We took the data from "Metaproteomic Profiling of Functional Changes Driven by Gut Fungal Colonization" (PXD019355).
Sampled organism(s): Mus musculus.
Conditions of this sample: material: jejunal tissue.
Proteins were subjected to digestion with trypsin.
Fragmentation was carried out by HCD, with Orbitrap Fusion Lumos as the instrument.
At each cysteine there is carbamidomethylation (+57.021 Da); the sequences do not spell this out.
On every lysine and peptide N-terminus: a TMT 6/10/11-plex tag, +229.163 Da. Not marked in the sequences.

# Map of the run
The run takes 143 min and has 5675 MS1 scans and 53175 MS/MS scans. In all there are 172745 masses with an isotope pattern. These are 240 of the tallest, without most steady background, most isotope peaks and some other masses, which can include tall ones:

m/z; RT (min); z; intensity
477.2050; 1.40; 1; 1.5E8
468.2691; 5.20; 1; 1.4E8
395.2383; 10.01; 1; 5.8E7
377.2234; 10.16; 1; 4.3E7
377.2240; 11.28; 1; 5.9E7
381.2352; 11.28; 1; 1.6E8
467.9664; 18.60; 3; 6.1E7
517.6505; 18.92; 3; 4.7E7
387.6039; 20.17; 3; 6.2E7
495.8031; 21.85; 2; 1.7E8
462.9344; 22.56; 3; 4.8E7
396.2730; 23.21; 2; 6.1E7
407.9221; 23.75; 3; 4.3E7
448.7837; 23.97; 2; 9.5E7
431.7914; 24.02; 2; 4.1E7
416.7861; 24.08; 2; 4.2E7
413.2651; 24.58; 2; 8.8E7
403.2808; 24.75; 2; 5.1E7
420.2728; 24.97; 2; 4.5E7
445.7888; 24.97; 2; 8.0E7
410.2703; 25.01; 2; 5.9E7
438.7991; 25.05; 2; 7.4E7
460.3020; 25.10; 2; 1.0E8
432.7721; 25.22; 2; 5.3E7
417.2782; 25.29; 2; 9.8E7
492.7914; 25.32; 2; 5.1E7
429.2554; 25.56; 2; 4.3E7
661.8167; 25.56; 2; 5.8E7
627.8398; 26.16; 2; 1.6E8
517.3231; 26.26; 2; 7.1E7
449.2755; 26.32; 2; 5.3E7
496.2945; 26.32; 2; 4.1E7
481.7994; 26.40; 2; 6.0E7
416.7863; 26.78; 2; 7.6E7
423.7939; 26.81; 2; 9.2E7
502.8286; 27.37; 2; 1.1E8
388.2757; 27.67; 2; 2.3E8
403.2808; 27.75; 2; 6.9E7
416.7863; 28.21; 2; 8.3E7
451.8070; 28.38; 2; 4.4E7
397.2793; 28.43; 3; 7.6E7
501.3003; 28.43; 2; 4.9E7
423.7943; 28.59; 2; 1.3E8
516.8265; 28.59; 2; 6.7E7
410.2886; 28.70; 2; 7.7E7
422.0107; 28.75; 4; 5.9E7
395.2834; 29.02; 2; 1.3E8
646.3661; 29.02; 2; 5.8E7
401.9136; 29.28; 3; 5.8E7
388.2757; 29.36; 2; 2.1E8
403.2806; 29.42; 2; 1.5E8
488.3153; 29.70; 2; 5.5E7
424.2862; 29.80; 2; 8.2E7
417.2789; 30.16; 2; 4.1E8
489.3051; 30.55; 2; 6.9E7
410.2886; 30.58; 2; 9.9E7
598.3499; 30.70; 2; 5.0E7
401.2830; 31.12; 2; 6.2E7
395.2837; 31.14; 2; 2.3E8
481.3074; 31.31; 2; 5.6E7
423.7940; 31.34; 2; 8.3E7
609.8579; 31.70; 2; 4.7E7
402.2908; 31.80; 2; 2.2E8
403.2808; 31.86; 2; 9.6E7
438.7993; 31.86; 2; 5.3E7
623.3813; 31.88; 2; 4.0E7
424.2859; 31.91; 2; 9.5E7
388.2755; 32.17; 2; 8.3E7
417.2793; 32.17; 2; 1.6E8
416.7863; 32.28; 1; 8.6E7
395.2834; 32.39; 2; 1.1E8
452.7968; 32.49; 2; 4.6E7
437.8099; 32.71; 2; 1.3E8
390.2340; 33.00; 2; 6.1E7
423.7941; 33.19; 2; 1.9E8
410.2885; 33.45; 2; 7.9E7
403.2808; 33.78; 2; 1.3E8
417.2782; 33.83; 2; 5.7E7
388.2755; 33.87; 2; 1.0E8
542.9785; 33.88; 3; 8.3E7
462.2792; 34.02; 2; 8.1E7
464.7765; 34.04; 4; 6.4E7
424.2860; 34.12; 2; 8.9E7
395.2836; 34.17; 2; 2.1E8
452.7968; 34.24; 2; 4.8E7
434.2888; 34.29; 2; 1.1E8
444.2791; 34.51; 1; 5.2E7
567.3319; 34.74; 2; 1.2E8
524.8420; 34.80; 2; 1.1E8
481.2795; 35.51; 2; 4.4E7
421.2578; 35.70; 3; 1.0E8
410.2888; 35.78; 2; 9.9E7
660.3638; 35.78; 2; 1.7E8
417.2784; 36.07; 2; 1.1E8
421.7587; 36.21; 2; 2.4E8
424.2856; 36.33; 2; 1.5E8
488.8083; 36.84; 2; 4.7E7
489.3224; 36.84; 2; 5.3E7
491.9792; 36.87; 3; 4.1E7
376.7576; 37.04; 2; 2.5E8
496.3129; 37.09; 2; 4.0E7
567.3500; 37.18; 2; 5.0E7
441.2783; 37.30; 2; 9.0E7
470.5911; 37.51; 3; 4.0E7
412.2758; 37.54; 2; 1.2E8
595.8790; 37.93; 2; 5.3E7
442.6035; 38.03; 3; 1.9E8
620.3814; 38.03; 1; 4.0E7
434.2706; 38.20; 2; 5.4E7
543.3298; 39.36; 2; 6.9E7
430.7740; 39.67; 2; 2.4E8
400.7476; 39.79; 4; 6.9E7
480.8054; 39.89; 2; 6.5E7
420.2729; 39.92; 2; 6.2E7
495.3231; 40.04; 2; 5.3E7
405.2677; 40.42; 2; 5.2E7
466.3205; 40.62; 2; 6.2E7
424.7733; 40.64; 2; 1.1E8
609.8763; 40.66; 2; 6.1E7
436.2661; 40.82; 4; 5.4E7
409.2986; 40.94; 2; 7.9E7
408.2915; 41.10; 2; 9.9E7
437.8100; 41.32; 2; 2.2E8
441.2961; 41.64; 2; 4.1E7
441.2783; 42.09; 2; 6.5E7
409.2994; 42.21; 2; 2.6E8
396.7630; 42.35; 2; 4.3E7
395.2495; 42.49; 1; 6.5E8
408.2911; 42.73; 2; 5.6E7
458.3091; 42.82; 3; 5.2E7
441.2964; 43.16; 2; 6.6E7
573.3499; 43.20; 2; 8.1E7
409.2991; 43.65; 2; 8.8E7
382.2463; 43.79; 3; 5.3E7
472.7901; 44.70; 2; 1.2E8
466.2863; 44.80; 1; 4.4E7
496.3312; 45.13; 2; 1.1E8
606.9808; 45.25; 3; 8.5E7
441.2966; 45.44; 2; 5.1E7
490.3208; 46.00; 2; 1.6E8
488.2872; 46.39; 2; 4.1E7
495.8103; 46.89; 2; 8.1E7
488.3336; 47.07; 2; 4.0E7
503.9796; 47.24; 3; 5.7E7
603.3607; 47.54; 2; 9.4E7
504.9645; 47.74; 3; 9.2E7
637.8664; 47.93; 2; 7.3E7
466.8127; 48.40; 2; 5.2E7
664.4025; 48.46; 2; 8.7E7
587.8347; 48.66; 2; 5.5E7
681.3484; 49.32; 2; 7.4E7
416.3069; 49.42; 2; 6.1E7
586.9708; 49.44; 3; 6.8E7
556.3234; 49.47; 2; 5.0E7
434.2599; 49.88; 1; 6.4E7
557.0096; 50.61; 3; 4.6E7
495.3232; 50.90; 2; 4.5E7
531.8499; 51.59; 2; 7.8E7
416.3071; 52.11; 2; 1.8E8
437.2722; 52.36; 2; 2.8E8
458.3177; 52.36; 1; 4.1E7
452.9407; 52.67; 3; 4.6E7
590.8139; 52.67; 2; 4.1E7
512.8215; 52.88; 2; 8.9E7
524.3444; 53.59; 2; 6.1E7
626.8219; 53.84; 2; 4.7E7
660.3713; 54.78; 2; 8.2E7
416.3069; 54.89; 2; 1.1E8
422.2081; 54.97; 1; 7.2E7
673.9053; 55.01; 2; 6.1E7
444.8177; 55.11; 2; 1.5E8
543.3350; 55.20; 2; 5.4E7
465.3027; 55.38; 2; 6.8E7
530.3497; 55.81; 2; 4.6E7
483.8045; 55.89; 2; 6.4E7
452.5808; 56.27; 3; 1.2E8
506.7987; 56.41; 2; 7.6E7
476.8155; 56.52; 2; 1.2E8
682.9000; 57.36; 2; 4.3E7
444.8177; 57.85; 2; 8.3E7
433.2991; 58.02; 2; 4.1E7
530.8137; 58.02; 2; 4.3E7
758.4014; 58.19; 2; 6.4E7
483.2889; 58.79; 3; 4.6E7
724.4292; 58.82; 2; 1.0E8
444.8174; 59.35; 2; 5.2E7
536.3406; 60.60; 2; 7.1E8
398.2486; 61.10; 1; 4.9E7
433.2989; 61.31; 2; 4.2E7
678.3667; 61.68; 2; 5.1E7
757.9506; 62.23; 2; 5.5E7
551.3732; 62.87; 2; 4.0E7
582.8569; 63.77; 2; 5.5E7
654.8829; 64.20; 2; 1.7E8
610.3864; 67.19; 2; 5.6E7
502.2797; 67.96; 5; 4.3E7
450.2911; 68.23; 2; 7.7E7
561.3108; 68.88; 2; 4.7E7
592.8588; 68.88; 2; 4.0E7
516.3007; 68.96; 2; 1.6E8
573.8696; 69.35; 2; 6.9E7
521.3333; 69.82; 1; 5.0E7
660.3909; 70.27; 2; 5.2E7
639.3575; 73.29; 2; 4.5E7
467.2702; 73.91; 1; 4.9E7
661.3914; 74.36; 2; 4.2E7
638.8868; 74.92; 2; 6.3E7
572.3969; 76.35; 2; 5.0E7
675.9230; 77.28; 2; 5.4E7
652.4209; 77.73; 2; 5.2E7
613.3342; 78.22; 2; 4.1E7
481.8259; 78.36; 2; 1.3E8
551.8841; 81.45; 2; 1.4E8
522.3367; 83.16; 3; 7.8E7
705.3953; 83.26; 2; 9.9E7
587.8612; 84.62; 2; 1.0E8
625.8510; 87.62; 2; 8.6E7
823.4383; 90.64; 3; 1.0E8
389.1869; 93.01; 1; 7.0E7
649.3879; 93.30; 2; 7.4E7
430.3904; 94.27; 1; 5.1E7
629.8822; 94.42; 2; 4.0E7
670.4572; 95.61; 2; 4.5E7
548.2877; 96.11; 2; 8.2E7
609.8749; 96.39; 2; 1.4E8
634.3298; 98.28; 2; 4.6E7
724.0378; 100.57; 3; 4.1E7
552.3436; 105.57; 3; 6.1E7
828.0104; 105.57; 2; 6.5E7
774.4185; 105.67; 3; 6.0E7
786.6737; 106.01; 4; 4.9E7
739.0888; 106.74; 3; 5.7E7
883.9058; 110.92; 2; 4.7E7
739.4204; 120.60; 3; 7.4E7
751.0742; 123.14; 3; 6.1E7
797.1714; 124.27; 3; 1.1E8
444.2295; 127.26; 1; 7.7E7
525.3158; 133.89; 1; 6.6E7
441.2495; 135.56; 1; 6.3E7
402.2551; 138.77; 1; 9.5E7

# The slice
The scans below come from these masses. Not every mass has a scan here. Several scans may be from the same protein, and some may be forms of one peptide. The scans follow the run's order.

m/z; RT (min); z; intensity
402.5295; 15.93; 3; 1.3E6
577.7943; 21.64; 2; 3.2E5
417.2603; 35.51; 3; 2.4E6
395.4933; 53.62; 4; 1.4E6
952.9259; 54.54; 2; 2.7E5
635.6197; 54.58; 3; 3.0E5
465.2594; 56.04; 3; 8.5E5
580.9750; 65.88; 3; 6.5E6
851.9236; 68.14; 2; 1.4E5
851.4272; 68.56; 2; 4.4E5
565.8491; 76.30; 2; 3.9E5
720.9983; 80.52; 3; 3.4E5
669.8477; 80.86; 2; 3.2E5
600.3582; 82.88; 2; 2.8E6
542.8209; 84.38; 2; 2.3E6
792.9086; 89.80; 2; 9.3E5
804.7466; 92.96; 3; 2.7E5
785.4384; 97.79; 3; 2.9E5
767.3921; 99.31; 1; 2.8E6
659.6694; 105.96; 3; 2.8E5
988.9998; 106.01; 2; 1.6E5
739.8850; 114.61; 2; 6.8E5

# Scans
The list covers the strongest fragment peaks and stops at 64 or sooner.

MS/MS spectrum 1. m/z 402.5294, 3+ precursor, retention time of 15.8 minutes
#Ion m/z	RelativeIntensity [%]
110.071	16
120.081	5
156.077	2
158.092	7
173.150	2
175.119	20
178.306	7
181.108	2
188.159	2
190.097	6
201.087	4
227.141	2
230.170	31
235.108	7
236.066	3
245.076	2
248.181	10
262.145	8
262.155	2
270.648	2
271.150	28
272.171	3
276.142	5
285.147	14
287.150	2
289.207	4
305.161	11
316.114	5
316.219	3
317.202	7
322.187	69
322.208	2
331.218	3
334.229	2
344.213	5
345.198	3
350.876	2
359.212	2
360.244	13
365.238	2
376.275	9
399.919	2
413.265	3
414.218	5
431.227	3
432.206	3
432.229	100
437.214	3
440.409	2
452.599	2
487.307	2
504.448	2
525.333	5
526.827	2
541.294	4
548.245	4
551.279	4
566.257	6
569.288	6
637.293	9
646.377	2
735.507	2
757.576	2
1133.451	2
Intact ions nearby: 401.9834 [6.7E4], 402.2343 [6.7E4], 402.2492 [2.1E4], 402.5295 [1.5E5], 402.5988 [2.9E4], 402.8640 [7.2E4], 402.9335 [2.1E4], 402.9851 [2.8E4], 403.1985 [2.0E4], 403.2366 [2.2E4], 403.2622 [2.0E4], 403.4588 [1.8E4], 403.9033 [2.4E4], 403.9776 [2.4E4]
Peak assignments:
y1 +R 175.119
y2 +F 322.187
y3 +D 437.214
y4 +E 566.257
y5 +A 637.293
b1 +S 317.202
b2 +D 432.229
b3 +H 569.288
b3++ 285.147
y1-NH3 158.092
y2-NH3 305.161
y4-H2O 548.245
b2-H2O 414.218
b3-H2O 551.279
b3-H2O++ 276.142
a1 289.207
a3 541.294
internal-AE 201.087
internal-ED 245.076
internal-AED 316.114
immonium H 110.071
immonium F 120.081
cleaved tag 230.170
Leading candidate: SDHAEDFR (99%)

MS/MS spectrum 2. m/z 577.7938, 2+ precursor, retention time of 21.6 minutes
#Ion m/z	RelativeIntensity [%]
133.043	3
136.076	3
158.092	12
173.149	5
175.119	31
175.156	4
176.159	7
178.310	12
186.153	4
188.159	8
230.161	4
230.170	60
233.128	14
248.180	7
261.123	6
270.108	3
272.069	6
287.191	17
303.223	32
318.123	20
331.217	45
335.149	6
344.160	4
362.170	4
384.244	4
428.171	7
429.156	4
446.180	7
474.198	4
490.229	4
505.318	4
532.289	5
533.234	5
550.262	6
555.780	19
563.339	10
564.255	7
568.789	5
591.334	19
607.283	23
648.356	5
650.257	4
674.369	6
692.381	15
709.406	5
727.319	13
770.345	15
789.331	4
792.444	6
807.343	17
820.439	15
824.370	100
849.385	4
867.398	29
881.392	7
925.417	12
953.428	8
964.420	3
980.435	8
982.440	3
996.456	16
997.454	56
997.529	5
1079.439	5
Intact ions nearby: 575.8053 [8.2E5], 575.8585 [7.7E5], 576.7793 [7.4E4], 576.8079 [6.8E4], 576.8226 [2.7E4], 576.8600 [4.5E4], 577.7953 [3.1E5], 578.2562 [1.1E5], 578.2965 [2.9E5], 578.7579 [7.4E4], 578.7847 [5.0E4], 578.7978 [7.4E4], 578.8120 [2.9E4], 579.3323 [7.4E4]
Peak assignments:
y1 +R 175.119
y2 +C 335.149
y4 +TQ 564.255
y5 +Y 727.319
y6 +P 824.370
b1 +T 331.217
b3 +PY 591.334
b4 +T 692.381
b5 +Q 820.439
y1-NH3 158.092
y2-NH3 318.123
y3-NH3 446.180
y6-NH3 807.343
b4-H2O 674.369
a1 303.223
a3 563.339
a5 792.444
parent-H2O++ 568.789
internal-PY-CO 233.128
internal-PY 261.123
internal-PYT-H2O 344.160
internal-PYT 362.170
internal-PYTQ 490.229
internal-PYTQC 650.257
immonium C(cam) 133.043
immonium Y 136.076
cleaved tag 230.170
Leading candidate: TPYTQCR (99%)

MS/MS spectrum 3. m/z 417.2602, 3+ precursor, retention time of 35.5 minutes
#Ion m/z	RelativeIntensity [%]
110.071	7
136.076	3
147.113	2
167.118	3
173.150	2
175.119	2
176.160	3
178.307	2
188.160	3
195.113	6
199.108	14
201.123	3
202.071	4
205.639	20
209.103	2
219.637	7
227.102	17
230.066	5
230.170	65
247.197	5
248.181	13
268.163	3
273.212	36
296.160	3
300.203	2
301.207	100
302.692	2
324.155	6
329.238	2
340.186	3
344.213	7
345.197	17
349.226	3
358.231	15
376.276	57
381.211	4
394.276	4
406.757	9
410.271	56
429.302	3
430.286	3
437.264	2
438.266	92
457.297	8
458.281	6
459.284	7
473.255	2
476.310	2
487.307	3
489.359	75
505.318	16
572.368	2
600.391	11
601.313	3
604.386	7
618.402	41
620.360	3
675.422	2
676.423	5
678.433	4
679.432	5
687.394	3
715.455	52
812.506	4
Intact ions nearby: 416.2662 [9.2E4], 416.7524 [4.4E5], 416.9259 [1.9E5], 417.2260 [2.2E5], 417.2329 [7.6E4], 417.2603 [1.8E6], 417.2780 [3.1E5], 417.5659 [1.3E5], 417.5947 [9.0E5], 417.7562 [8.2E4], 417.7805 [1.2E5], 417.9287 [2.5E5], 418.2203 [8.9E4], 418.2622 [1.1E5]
Peak assignments:
y1 +K 376.276
y2 +L 489.359
y3 +E 618.402
y4 +P 715.455
y4++ 358.231
y5 +P 812.506
y5++ 406.757
b1 +A 301.207
b2 +H 438.266
b2++ 219.637
b3++ +P 268.163
b5++ +PE 381.211
y3-H2O 600.391
y4-H2O++ 349.226
a1 273.212
a2 410.271
internal-PP-CO 167.118
internal-PP 195.113
internal-PE-CO 199.108
internal-PE 227.102
internal-PPE 324.155
internal-PEL 340.186
immonium H 110.071
cleaved tag 230.170
Leading candidate: AHPPELK (99%)

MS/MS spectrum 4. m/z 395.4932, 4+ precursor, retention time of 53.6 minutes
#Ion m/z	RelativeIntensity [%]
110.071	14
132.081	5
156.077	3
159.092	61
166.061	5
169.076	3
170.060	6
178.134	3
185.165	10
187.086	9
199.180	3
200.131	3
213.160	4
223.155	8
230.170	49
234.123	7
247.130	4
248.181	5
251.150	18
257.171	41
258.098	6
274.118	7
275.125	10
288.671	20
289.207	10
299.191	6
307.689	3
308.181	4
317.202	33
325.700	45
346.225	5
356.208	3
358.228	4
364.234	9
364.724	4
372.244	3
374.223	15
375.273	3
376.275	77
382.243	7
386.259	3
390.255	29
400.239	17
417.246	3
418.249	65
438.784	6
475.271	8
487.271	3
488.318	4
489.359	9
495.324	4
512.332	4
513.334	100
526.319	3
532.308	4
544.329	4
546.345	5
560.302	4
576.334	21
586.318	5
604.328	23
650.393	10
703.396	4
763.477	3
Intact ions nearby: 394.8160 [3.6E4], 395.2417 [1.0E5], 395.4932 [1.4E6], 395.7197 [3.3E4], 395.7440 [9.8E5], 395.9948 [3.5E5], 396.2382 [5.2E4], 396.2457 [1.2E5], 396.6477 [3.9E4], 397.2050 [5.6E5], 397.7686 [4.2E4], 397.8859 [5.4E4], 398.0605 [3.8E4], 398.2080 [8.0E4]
Peak assignments:
y1 +K 376.275
y2 +H 513.334
y2++ 257.171
y3 +H 650.393
y3++ 325.700
y4 +L 763.477
y4++ 382.243
y5++ +I 438.784
y6++ +V 488.318
b1 +S 317.202
b2 +T 418.249
b3 +W 604.328
b4 +V 703.396
y2-H2O 495.324
b2-H2O 400.239
b3-H2O 586.318
a1 289.207
a2 390.255
a3 576.334
internal-VI-CO 185.165
internal-VI 213.160
internal-LH-CO 223.155
internal-HH-CO 247.130
internal-LH 251.150
internal-HH 275.125
internal-ILH 364.234
immonium H 110.071
immonium W 159.092
cleaved tag 230.170
Leading candidate: STWVILHHK (99%)

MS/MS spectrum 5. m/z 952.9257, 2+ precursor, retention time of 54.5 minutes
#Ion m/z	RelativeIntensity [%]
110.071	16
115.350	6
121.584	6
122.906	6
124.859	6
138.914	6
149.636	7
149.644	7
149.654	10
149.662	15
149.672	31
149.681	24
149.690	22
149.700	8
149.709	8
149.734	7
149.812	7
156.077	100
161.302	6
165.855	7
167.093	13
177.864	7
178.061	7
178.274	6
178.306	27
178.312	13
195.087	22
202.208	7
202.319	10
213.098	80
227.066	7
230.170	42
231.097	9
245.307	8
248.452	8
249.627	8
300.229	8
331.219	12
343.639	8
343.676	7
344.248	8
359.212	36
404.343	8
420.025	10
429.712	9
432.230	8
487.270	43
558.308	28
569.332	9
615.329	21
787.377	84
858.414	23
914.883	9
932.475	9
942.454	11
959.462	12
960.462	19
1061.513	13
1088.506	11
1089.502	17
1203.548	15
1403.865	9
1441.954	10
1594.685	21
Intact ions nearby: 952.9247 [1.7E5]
Peak assignments:
y1 +H 156.077
y2 +G 213.098
b1 +E 359.212
b2 +Q 487.270
b3 +A 558.308
b4 +G 615.329
b6 +GD 787.377
b7 +A 858.414
b8 +T 959.462
b9 +E 1088.506
y2-H2O 195.087
a1 331.219
internal-TE 231.097
immonium H 110.071
cleaved tag 230.170
Leading candidate: EQAGGDATENFEDVGH (99%)

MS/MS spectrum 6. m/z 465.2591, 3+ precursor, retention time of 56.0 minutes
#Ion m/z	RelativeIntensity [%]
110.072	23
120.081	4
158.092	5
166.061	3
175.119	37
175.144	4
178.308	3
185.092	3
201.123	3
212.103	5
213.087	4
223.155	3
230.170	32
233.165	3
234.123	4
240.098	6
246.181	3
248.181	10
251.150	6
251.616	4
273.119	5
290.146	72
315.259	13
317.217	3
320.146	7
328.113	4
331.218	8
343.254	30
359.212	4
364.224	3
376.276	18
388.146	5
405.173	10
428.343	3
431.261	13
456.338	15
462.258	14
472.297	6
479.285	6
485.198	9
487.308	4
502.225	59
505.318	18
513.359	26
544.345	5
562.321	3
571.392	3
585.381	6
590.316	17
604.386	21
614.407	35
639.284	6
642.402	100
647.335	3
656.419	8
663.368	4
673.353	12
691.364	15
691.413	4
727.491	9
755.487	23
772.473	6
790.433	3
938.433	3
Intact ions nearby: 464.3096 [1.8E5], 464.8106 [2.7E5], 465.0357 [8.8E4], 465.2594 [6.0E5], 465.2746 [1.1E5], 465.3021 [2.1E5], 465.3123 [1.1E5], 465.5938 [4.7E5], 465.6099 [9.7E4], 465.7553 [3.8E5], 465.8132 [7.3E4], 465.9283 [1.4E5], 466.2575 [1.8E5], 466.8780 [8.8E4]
Peak assignments:
y1 +R 175.119
y2 +D 290.146
y3 +D 405.173
y4 +P 502.225
y4++ 251.616
y5 +H 639.284
y5++ 320.146
y8 +GEL 938.433
b1 +I 343.254
b2 +I 456.338
b3 +G 513.359
b4 +E 642.402
b5 +L 755.487
y1-NH3 158.092
y2-NH3 273.119
y3-NH3 388.146
y4-NH3 485.198
a1 315.259
a2 428.343
a4 614.407
a5 727.491
internal-PD-CO 185.092
internal-PD 213.087
internal-LH-CO 223.155
internal-LH 251.150
internal-PDD 328.113
immonium H 110.072
cleaved tag 230.170
Leading candidate: IIGELHPDDR (99%)

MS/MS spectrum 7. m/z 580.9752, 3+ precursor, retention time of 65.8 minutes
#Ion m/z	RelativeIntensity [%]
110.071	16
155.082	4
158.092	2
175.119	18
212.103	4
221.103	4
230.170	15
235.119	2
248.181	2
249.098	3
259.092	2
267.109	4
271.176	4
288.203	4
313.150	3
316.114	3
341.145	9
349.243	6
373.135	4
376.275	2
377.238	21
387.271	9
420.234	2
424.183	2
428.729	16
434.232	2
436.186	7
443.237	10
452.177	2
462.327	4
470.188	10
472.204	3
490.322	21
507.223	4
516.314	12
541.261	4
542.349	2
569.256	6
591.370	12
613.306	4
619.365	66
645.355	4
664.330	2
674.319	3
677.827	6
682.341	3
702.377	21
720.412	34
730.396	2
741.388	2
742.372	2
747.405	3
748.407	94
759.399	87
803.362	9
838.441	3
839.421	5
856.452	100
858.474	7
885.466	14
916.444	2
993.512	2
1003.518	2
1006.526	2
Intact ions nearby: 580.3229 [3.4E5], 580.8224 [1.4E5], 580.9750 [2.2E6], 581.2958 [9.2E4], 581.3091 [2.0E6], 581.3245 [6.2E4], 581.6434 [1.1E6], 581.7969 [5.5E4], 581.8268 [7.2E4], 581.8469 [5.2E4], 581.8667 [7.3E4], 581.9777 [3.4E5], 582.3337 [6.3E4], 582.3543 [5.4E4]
Peak assignments:
y1 +R 175.119
y2 +L 288.203
y3 +V 387.271
y4 +E 516.314
y5 +E 645.355
y6 +G 702.377
y7 +G 759.399
y8 +P 856.452
y8++ 428.729
y9 +H 993.512
b1 +F 377.238
b2 +L 490.322
b3 +E 619.365
b4 +E 748.407
b5 +H 885.466
b5++ 443.237
b9++ 613.306
b10++ +E 677.827
y1-NH3 158.092
y2-NH3 271.176
y7-H2O 741.388
y7-NH3 742.372
y8-H2O 838.441
y8-NH3 839.421
b4-H2O 730.396
b5-H2O++ 434.232
a1 349.243
a2 462.327
a3 591.370
a4 720.412
internal-PG 155.082
internal-PGG 212.103
internal-HP 235.119
internal-EH-H2O 249.098
internal-EE 259.092
internal-EH 267.109
internal-GEE 316.114
internal-PGGE 341.145
internal-GGEE 373.135
internal-PGGEE 470.188
internal-PGGEEV 569.256
immonium H 110.071
cleaved tag 230.170
Leading candidate: FLEEHPGGEEVLR (99%)

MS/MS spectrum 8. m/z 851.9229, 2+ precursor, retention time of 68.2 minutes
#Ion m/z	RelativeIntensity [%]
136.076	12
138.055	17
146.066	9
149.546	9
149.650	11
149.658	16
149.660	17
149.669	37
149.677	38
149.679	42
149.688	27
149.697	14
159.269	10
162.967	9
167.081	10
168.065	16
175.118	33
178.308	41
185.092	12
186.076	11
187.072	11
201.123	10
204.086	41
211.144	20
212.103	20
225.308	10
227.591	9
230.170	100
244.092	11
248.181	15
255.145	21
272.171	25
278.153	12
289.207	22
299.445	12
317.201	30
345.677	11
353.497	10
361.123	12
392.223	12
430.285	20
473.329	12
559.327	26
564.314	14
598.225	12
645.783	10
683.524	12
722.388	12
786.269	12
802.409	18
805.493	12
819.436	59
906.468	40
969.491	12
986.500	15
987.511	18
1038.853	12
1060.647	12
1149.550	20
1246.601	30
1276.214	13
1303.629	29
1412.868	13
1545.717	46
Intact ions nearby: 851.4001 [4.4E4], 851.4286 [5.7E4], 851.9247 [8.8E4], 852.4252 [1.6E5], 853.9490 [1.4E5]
Peak assignments:
y1 +R 175.118
y2 +P 272.171
b1 +S 317.201
b2 +L 430.285
b3 +E 559.327
b4 +Y 722.388
b6 +YT 986.500
y2-NH3 255.145
a1 289.207
immonium Y 136.076
cleaved tag 230.170
b6 M+1 987.511
Leading candidate: SLEYYTVACDPR (55%); alternatively SLEYYTVACNPR via the M+1 peak (5%); alternatively something unlisted (40%)
The evidence is split between these peptides.

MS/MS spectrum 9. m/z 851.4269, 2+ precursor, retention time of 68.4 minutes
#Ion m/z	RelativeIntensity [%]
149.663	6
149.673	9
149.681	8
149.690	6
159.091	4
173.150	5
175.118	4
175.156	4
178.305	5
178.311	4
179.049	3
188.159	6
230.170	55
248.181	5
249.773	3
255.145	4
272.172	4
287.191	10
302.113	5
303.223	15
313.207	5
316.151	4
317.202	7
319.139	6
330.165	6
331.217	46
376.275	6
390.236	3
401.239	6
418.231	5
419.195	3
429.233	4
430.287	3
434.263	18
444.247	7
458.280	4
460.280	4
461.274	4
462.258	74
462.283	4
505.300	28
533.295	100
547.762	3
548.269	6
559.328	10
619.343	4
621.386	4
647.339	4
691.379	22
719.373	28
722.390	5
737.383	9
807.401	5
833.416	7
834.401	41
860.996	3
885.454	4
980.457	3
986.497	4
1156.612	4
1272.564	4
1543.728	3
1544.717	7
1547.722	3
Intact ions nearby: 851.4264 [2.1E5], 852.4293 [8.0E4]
Peak assignments:
y1 +R 175.118
y2 +P 272.172
y8 980.457
y10 +EY 1272.564
b1 +S 317.202
b2 +L 430.287
b3 +E 559.328
b4 +Y 722.390
b5 +Y 885.454
b6 +T 986.497
b8 +VA 1156.612
y2-NH3 255.145
cleaved tag 230.170
Leading candidate: SLEYYTVACNPR (90%)

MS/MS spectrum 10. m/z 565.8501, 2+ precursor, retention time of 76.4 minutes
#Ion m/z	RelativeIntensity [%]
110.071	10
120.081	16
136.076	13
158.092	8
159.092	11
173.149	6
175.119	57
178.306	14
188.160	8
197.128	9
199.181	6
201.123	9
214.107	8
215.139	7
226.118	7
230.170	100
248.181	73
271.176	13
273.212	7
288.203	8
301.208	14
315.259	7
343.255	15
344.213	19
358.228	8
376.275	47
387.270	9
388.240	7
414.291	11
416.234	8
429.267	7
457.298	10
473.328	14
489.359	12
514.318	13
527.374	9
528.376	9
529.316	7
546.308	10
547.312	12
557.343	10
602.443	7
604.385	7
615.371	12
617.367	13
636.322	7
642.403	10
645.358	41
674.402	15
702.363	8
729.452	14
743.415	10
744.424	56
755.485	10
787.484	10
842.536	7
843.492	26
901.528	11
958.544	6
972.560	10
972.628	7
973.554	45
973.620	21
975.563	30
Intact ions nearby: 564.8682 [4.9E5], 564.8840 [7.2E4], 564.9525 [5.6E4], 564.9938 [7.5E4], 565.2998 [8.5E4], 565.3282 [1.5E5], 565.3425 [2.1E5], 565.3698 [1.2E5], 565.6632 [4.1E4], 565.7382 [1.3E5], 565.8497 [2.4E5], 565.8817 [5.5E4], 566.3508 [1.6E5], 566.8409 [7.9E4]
Peak assignments:
y1 +R 175.119
y2 +I 288.203
y3 +V 387.270
y6 +GMV 674.402
y7 +I 787.484
b1 +N 344.213
b2 +I 457.298
b3 +G 514.318
b4 +M 645.358
b5 +V 744.424
b6 +V 843.492
y1-NH3 158.092
y2-NH3 271.176
a4 617.367
cleaved tag 230.170
Leading candidate: NIGMVVIR (99%)

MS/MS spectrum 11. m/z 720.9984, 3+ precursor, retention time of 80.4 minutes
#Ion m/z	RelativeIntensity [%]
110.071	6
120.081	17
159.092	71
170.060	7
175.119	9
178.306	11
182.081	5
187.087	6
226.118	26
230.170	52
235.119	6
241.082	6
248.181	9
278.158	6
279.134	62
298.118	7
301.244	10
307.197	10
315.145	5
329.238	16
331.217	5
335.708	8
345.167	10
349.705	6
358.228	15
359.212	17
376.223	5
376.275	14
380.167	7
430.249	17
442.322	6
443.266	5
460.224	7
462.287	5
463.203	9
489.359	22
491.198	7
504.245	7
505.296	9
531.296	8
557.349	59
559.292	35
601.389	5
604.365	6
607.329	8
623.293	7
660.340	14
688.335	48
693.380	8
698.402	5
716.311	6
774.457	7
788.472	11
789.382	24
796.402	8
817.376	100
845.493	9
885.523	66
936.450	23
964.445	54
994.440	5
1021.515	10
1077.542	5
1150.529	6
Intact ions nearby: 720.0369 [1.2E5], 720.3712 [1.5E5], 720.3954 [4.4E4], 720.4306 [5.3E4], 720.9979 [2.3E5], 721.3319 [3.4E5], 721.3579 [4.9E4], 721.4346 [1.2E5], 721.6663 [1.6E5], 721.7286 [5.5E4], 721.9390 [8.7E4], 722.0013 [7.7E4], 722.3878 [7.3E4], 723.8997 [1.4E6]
Peak assignments:
y1 +Y 182.081
y2 +P 279.134
y4 +PQ 504.245
b1 +E 359.212
b2 +A 430.249
b3 +E 559.292
b4 +E 688.335
b5 +E 817.376
b6 +F 964.445
b7 +W 1150.529
y8-NH3 994.440
a1 331.217
a3 531.296
a4 660.340
a5 789.382
a6 936.450
internal-PQ 226.118
internal-HP 235.119
internal-WQ 315.145
internal-NQH 380.167
immonium H 110.071
immonium F 120.081
immonium W 159.092
cleaved tag 230.170
Leading candidate: EAEEEFWQNQHPQPY (99%)

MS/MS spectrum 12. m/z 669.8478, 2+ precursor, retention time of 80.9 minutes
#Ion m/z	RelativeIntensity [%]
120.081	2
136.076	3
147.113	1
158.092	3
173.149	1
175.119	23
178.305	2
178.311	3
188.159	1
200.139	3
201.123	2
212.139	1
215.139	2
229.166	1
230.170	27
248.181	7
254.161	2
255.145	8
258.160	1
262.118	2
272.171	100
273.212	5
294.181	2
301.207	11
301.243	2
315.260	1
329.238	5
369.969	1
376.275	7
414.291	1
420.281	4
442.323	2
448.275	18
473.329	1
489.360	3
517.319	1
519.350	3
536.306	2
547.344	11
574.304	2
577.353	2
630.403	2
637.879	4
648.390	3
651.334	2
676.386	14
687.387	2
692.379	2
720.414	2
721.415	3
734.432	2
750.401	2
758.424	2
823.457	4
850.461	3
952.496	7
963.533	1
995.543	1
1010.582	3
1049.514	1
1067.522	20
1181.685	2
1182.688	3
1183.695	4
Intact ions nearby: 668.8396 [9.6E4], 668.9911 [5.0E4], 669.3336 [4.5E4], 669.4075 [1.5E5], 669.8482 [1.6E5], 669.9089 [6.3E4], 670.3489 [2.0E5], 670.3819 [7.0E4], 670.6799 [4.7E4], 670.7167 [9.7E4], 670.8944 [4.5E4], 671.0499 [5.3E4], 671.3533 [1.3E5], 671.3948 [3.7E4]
Peak assignments:
y1 +R 175.119
y2 +P 272.171
b1 +A 301.207
b2 +F 448.275
b3 +V 547.344
b4 +E 676.386
b5 +F 823.457
b6 +E 952.496
b7 +D 1067.522
y1-NH3 158.092
y2-H2O 254.161
y2-NH3 255.145
b7-H2O 1049.514
a1 273.212
a2 420.281
a3 519.350
a4 648.390
immonium F 120.081
cleaved tag 230.170
Leading candidate: AFVEFEDPR (99%)

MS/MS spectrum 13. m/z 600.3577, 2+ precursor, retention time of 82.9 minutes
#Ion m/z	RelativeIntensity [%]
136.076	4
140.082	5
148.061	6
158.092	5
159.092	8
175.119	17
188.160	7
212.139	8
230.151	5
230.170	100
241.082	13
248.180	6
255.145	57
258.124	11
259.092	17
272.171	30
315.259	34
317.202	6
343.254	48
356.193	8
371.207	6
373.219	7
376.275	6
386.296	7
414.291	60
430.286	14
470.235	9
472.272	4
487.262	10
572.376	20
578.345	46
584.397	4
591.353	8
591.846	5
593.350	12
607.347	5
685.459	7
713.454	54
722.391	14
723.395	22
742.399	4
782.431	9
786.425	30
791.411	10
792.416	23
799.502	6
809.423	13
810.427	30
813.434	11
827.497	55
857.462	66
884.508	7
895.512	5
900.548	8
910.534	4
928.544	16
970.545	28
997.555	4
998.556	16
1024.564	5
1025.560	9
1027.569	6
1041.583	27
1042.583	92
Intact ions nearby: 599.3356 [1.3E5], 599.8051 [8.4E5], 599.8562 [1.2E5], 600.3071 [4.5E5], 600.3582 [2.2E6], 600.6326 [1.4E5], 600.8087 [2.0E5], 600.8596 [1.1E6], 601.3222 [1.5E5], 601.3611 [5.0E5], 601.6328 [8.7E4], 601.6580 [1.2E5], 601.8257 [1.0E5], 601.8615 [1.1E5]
Peak assignments:
y1 +R 175.119
y2 +P 272.171
y3 +T 373.219
y4 +N 487.262
y6 +WI 786.425
y7 +A 857.462
b1 +L 343.254
b2 +A 414.291
b4 +WI 713.454
b5 +N 827.497
b6 +T 928.544
y1-NH3 158.092
y2-NH3 255.145
y3-NH3 356.193
y4-NH3 470.235
b6-H2O 910.534
a1 315.259
a2 386.296
a3 572.376
a4 685.459
a5 799.502
a6 900.548
parent-H2O++ 591.353
parent-NH3++ 591.846
internal-AW 258.124
internal-AWI 371.207
immonium W 159.092
cleaved tag 230.170
Leading candidate: LAWINTPR (99%)

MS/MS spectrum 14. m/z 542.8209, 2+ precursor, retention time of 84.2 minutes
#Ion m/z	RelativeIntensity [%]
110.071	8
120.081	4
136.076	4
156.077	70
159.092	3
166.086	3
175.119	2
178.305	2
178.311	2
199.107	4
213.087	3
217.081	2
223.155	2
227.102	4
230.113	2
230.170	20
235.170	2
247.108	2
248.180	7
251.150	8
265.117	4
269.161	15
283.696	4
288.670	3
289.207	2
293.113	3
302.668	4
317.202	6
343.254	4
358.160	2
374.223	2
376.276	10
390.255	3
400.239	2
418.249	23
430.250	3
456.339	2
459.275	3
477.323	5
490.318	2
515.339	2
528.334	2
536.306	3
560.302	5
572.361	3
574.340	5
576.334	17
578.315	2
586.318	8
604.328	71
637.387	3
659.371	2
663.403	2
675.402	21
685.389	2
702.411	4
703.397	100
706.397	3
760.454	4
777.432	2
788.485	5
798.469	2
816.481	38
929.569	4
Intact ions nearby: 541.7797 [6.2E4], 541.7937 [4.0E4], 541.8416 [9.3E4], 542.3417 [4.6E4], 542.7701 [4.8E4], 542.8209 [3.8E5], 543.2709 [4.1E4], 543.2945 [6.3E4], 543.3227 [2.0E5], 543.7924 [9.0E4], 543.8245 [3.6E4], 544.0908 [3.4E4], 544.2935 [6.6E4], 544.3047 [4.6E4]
Against scan 4, this peptide measures about 494.32 Da lighter. The peaks in common include scan 4's b1, b2, b3 and b4. Moved by the same mass: scan 4's y3 to 156.077 (y1 here), y4 to 269.161 (y2 here).
Peak assignments:
y1 +H 156.077
y2 +L 269.161
b1 +S 317.202
b2 +T 418.249
b3 +W 604.328
b4 +V 703.397
b5 +I 816.481
b6 +L 929.569
y2-H2O 251.150
b2-H2O 400.239
b3-H2O 586.318
b4-H2O 685.389
b5-H2O 798.469
a1 289.207
a2 390.255
a3 576.334
a4 675.402
a5 788.485
immonium H 110.071
immonium W 159.092
cleaved tag 230.170
Leading candidate: STWVILH (99%)

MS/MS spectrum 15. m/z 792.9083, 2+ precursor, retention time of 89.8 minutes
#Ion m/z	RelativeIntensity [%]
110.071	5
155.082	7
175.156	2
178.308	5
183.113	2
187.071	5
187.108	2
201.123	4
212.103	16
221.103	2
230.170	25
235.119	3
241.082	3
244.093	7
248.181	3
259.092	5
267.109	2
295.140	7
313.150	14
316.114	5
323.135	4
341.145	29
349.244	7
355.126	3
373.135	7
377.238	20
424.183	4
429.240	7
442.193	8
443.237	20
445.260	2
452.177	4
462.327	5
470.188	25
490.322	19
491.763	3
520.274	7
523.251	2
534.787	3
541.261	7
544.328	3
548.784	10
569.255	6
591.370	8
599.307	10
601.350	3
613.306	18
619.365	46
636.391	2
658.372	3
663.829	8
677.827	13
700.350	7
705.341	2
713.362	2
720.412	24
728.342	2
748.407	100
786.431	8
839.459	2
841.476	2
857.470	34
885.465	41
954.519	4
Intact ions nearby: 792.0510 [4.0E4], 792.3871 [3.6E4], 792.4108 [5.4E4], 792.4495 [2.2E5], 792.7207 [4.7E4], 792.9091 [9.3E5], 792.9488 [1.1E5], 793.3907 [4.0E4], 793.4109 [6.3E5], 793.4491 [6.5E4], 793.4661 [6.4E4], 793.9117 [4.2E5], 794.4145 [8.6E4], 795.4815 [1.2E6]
Compared with scan 7, this peptide measures about 156.10 Da lighter. Recurring here: scan 7's b1, b2, b3, b4, b5, b9++ and b10++. Shifted by that mass: scan 7's y8 to 700.350 (y7 here).
Peak assignments:
y7 700.350
b1 +F 377.238
b2 +L 490.322
b3 +E 619.365
b4 +E 748.407
b5 +H 885.465
b6++ +P 491.763
b7++ +G 520.274
b8++ +G 548.784
b9++ +E 613.306
b10++ +E 677.827
b3-H2O 601.350
a1 349.244
a2 462.327
a3 591.370
a4 720.412
a5 857.470
internal-PG 155.082
internal-GE 187.071
internal-PGG 212.103
internal-HP 235.119
internal-EE-H2O 241.082
internal-GGE 244.093
internal-EE 259.092
internal-EH 267.109
internal-GEE 316.114
internal-PGGE 341.145
internal-GGEE 373.135
internal-PGGEE 470.188
internal-PGGEEV 569.255
immonium H 110.071
cleaved tag 230.170
Leading candidate: FLEEHPGGEEVL (99%)

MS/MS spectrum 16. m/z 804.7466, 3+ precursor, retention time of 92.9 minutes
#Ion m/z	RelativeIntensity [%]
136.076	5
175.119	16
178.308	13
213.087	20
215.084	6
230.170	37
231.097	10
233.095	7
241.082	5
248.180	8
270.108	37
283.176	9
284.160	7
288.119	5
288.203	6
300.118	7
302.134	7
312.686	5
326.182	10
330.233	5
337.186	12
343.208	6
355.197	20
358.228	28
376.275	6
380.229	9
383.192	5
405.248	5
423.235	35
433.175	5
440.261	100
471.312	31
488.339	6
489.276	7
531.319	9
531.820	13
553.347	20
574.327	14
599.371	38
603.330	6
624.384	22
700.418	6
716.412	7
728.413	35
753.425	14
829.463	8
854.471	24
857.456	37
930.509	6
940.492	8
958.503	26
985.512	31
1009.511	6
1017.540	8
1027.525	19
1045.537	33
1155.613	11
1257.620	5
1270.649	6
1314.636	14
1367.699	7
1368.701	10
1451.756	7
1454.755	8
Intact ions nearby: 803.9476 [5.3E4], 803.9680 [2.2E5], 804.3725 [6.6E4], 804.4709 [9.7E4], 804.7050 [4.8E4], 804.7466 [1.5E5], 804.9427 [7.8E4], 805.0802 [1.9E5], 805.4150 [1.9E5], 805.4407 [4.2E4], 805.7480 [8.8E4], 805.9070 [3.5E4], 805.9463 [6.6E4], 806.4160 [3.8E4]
Peak assignments:
y1 +R 175.119
y3 +PA 343.208
y4 +P 440.261
y5 +L 553.347
y6 +A 624.384
y7 +E 753.425
y8 +T 854.471
y9 +M 985.512
y11 +GI 1155.613
y12 +D 1270.649
y13 +P 1367.699
b1 +Q 358.228
b2 +L 471.312
b3 +Q 599.371
b4 +E 728.413
b5 +E 857.456
b6 +T 958.503
b7 +S 1045.537
b9 +PD 1257.620
b10 +G 1314.636
y3-NH3 326.182
y4-NH3 423.235
b6-H2O 940.492
b7-H2O 1027.525
a1 330.233
a4 700.418
a5 829.463
a6 930.509
a7 1017.540
internal-PD 213.087
internal-MT-H2O 215.084
internal-ET 231.097
internal-MT 233.095
internal-PDG 270.108
internal-SPD 300.118
internal-TEA 302.134
internal-PDGI 383.192
internal-MTEA 433.175
cleaved tag 230.170
y13 M+1 1368.701
Leading candidate: QLQEETSPDGIMTEALPPAR (99%)

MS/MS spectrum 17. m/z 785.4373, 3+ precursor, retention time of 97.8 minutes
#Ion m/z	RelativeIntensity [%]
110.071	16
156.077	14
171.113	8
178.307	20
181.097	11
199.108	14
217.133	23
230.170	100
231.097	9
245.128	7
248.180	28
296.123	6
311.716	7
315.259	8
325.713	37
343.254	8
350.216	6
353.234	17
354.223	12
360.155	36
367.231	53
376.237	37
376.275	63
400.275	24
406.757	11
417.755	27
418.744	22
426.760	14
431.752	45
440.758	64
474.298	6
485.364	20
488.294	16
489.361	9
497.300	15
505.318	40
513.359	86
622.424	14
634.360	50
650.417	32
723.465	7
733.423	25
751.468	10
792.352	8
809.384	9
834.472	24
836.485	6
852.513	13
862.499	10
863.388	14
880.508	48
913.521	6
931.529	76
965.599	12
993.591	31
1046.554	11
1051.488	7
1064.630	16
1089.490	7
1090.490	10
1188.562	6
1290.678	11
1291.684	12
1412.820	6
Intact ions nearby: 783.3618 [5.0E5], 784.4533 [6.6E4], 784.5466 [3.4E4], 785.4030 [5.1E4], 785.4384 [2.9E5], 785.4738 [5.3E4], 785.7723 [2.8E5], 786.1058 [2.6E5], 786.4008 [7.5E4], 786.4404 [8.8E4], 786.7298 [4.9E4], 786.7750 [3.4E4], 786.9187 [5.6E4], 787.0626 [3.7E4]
Peak assignments:
y1 +K 376.275
y2 +E 505.318
y3 +E 634.360
y4 +V 733.423
y5 +T 834.472
y6 +P 931.529
y7 +D 1046.554
y9 +PF 1290.678
b1 +I 343.254
b2 +G 400.275
b3 +L 513.359
b4 +H 650.417
b4++ 325.713
b5 +T 751.468
b5++ 376.237
b6 +E 880.508
b6++ 440.758
b7 +L 993.591
b7++ 497.300
b8 +A 1064.630
y2-NH3 488.294
y6-H2O 913.521
b5-H2O++ 367.231
b6-H2O 862.499
b6-H2O++ 431.752
a1 315.259
a3 485.364
a4 622.424
a6 852.513
a7 965.599
internal-GL 171.113
internal-PT-H2O 181.097
internal-PT 199.108
internal-PF-CO 217.133
internal-TE 231.097
internal-PF 245.128
internal-PFD 360.155
immonium H 110.071
cleaved tag 230.170
y9 M+1 1291.684
Leading candidate: IGLHTELAPFDPTVEEK (99%)

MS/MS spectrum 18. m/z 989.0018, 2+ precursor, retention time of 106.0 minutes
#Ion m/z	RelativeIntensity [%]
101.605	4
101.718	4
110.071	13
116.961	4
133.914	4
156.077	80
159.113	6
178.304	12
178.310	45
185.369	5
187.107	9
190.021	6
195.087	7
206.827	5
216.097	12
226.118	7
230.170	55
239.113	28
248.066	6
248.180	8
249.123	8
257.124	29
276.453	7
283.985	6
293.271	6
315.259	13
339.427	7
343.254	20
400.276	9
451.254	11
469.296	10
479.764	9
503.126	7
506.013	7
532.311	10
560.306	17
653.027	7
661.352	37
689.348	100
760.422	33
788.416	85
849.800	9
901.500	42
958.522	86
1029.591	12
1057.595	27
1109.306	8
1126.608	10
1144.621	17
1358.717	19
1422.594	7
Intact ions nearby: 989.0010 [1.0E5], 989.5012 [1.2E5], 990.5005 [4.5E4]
Peak assignments:
y1 +H 156.077
y2 +T 257.124
b1 +L 343.254
b2 +G 400.276
b3 +C 560.306
b4 +E 689.348
b5 +V 788.416
b6 +L 901.500
b7 +G 958.522
b8 +V 1057.595
b9 +S 1144.621
b11 +VD 1358.717
y2-H2O 239.113
b9-H2O 1126.608
a1 315.259
a3 532.311
a4 661.352
a5 760.422
a8 1029.591
internal-VS-CO 159.113
internal-VS 187.107
internal-SQ 216.097
internal-FT 249.123
immonium H 110.071
cleaved tag 230.170
Leading candidate: LGCEVLGVSVDSQFTH (99%)

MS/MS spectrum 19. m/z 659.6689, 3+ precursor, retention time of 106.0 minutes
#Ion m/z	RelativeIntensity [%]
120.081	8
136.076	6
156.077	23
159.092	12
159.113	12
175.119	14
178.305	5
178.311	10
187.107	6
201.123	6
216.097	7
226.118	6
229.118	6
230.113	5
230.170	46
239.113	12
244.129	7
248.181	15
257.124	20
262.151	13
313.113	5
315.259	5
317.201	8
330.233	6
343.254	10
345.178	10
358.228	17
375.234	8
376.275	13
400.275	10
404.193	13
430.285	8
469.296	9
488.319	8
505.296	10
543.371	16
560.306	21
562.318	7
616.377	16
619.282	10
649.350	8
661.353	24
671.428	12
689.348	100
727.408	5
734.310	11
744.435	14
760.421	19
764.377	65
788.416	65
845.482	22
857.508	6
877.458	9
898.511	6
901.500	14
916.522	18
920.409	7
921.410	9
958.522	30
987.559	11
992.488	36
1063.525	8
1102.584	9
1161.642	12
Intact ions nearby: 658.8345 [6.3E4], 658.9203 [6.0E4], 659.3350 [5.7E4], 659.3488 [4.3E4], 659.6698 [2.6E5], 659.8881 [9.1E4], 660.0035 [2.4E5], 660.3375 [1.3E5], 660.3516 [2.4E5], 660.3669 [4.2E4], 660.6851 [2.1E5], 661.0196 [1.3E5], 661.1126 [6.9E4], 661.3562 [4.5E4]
The same neutral mass as scan 18, at another charge and at about the same time. Shared peaks include that scan's b2, b3, b4, b5, b6, b7, y1 and y2.
Peak assignments:
y1 +H 156.077
y2 +T 257.124
y3 +F 404.193
y5 +SQ 619.282
y6 +D 734.310
y8 +SV 920.409
b1 +L 343.254
b2 +G 400.275
b3 +C 560.306
b4 +E 689.348
b5 +V 788.416
b6 +L 901.500
b7 +G 958.522
y2-H2O 239.113
a1 315.259
a4 661.353
a5 760.421
internal-GVS-H2O 226.118
internal-GVS 244.129
immonium F 120.081
cleaved tag 230.170
Leading candidate: LGCEVLGVSVDSQFTH (99%)

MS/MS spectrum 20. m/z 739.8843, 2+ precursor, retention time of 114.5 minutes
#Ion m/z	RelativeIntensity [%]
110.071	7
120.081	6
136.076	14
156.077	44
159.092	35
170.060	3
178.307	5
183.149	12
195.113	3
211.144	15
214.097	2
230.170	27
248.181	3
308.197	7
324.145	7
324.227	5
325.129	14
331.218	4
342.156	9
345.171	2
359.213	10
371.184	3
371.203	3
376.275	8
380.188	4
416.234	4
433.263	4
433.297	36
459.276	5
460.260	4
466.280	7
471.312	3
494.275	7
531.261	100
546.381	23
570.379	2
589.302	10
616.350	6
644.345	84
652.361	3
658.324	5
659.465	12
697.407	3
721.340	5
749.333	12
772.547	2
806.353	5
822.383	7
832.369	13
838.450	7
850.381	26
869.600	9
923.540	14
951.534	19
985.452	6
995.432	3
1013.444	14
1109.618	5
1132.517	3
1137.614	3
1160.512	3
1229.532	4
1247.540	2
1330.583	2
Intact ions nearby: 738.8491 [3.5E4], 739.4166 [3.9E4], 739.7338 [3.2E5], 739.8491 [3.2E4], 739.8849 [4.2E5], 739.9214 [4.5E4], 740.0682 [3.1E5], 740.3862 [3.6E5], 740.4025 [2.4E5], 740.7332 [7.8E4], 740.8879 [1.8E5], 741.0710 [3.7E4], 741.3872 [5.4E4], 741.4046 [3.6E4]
Peak assignments:
y1 +H 156.077
y2 +W 342.156
b1 +E 359.213
b2 +G 416.234
b3 +D 531.261
b4 +L 644.345
b6 +PP 838.450
b7 +L 951.534
b8 +W 1137.614
y2-H2O 324.145
a1 331.218
a4 616.350
a7 923.540
a8 1109.618
internal-LP-CO 183.149
internal-PP 195.113
internal-LP 211.144
internal-LPP 308.197
internal-PPLW 494.275
immonium H 110.071
immonium W 159.092
cleaved tag 230.170
Leading candidate: EGDLPPLWWH (99%)

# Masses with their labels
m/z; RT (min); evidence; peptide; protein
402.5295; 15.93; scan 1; SDHAEDFR; Prdx2
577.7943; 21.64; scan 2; TPYTQCR; Ear2
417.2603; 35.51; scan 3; AHPPELK; Snrpg
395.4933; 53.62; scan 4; STWVILHHK; Cyb5a
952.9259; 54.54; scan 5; EQAGGDATENFEDVGH; Cyb5a
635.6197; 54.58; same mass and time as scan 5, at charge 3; EQAGGDATENFEDVGH; Cyb5a
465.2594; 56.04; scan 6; IIGELHPDDR; Cyb5a
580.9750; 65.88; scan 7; FLEEHPGGEEVLR; Cyb5a
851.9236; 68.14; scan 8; SLEYYTVACDPR (uncertain); -
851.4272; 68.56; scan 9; SLEYYTVACNPR; Ear2
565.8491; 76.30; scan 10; NIGMVVIR; Snrpg
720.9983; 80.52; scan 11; EAEEEFWQNQHPQPY; Ndufb9
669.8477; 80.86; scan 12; AFVEFEDPR; Srsf1 (or a close relative)
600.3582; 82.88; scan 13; LAWINTPR; Prdx2 (or a close relative)
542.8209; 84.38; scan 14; STWVILH; Cyb5a
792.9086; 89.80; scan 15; FLEEHPGGEEVL; Cyb5a
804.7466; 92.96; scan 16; QLQEETSPDGIMTEALPPAR; Ndufb9
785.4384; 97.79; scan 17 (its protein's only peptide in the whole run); IGLHTELAPFDPTVEEK; Scgb2b2 (rests on one peptide)
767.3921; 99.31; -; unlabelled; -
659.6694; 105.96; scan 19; LGCEVLGVSVDSQFTH; Prdx2
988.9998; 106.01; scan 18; LGCEVLGVSVDSQFTH; Prdx2
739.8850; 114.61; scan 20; EGDLPPLWWH; Ndufb9

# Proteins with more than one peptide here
- Scans 1, 13, 18 and 19: 3 peptides of Peroxiredoxin-2 (Prdx2, Q61171). These scans cover residues 59-66 and 68-91 of its 198 residues. 1 of the peptides could also come from a close relative.
- Scans 2 and 9: 2 peptides of Eosinophil cationic protein 2 (Ear2, P97425). These scans cover residues 114-120 and 126-137 of its 156 residues.
- Scans 3 and 10: 2 peptides of Small nuclear ribonucleoprotein G (Snrpg, P62309). These scans cover residues 4-10 and 56-63 of its 76 residues.
- Scans 4, 5, 6, 7, 14 and 15: 6 peptides of Cytochrome b5 (Cyb5a, P56395). These scans cover residues 25-33, 40-68 and 80-89 of its 134 residues.
- Scans 11, 16 and 20: 3 peptides of NADH dehydrogenase [ubiquinone] 1 beta subcomplex subunit 9 (Ndufb9, Q9CQJ8). These scans cover residues 66-80, 139-158 and 160-169 of its 179 residues.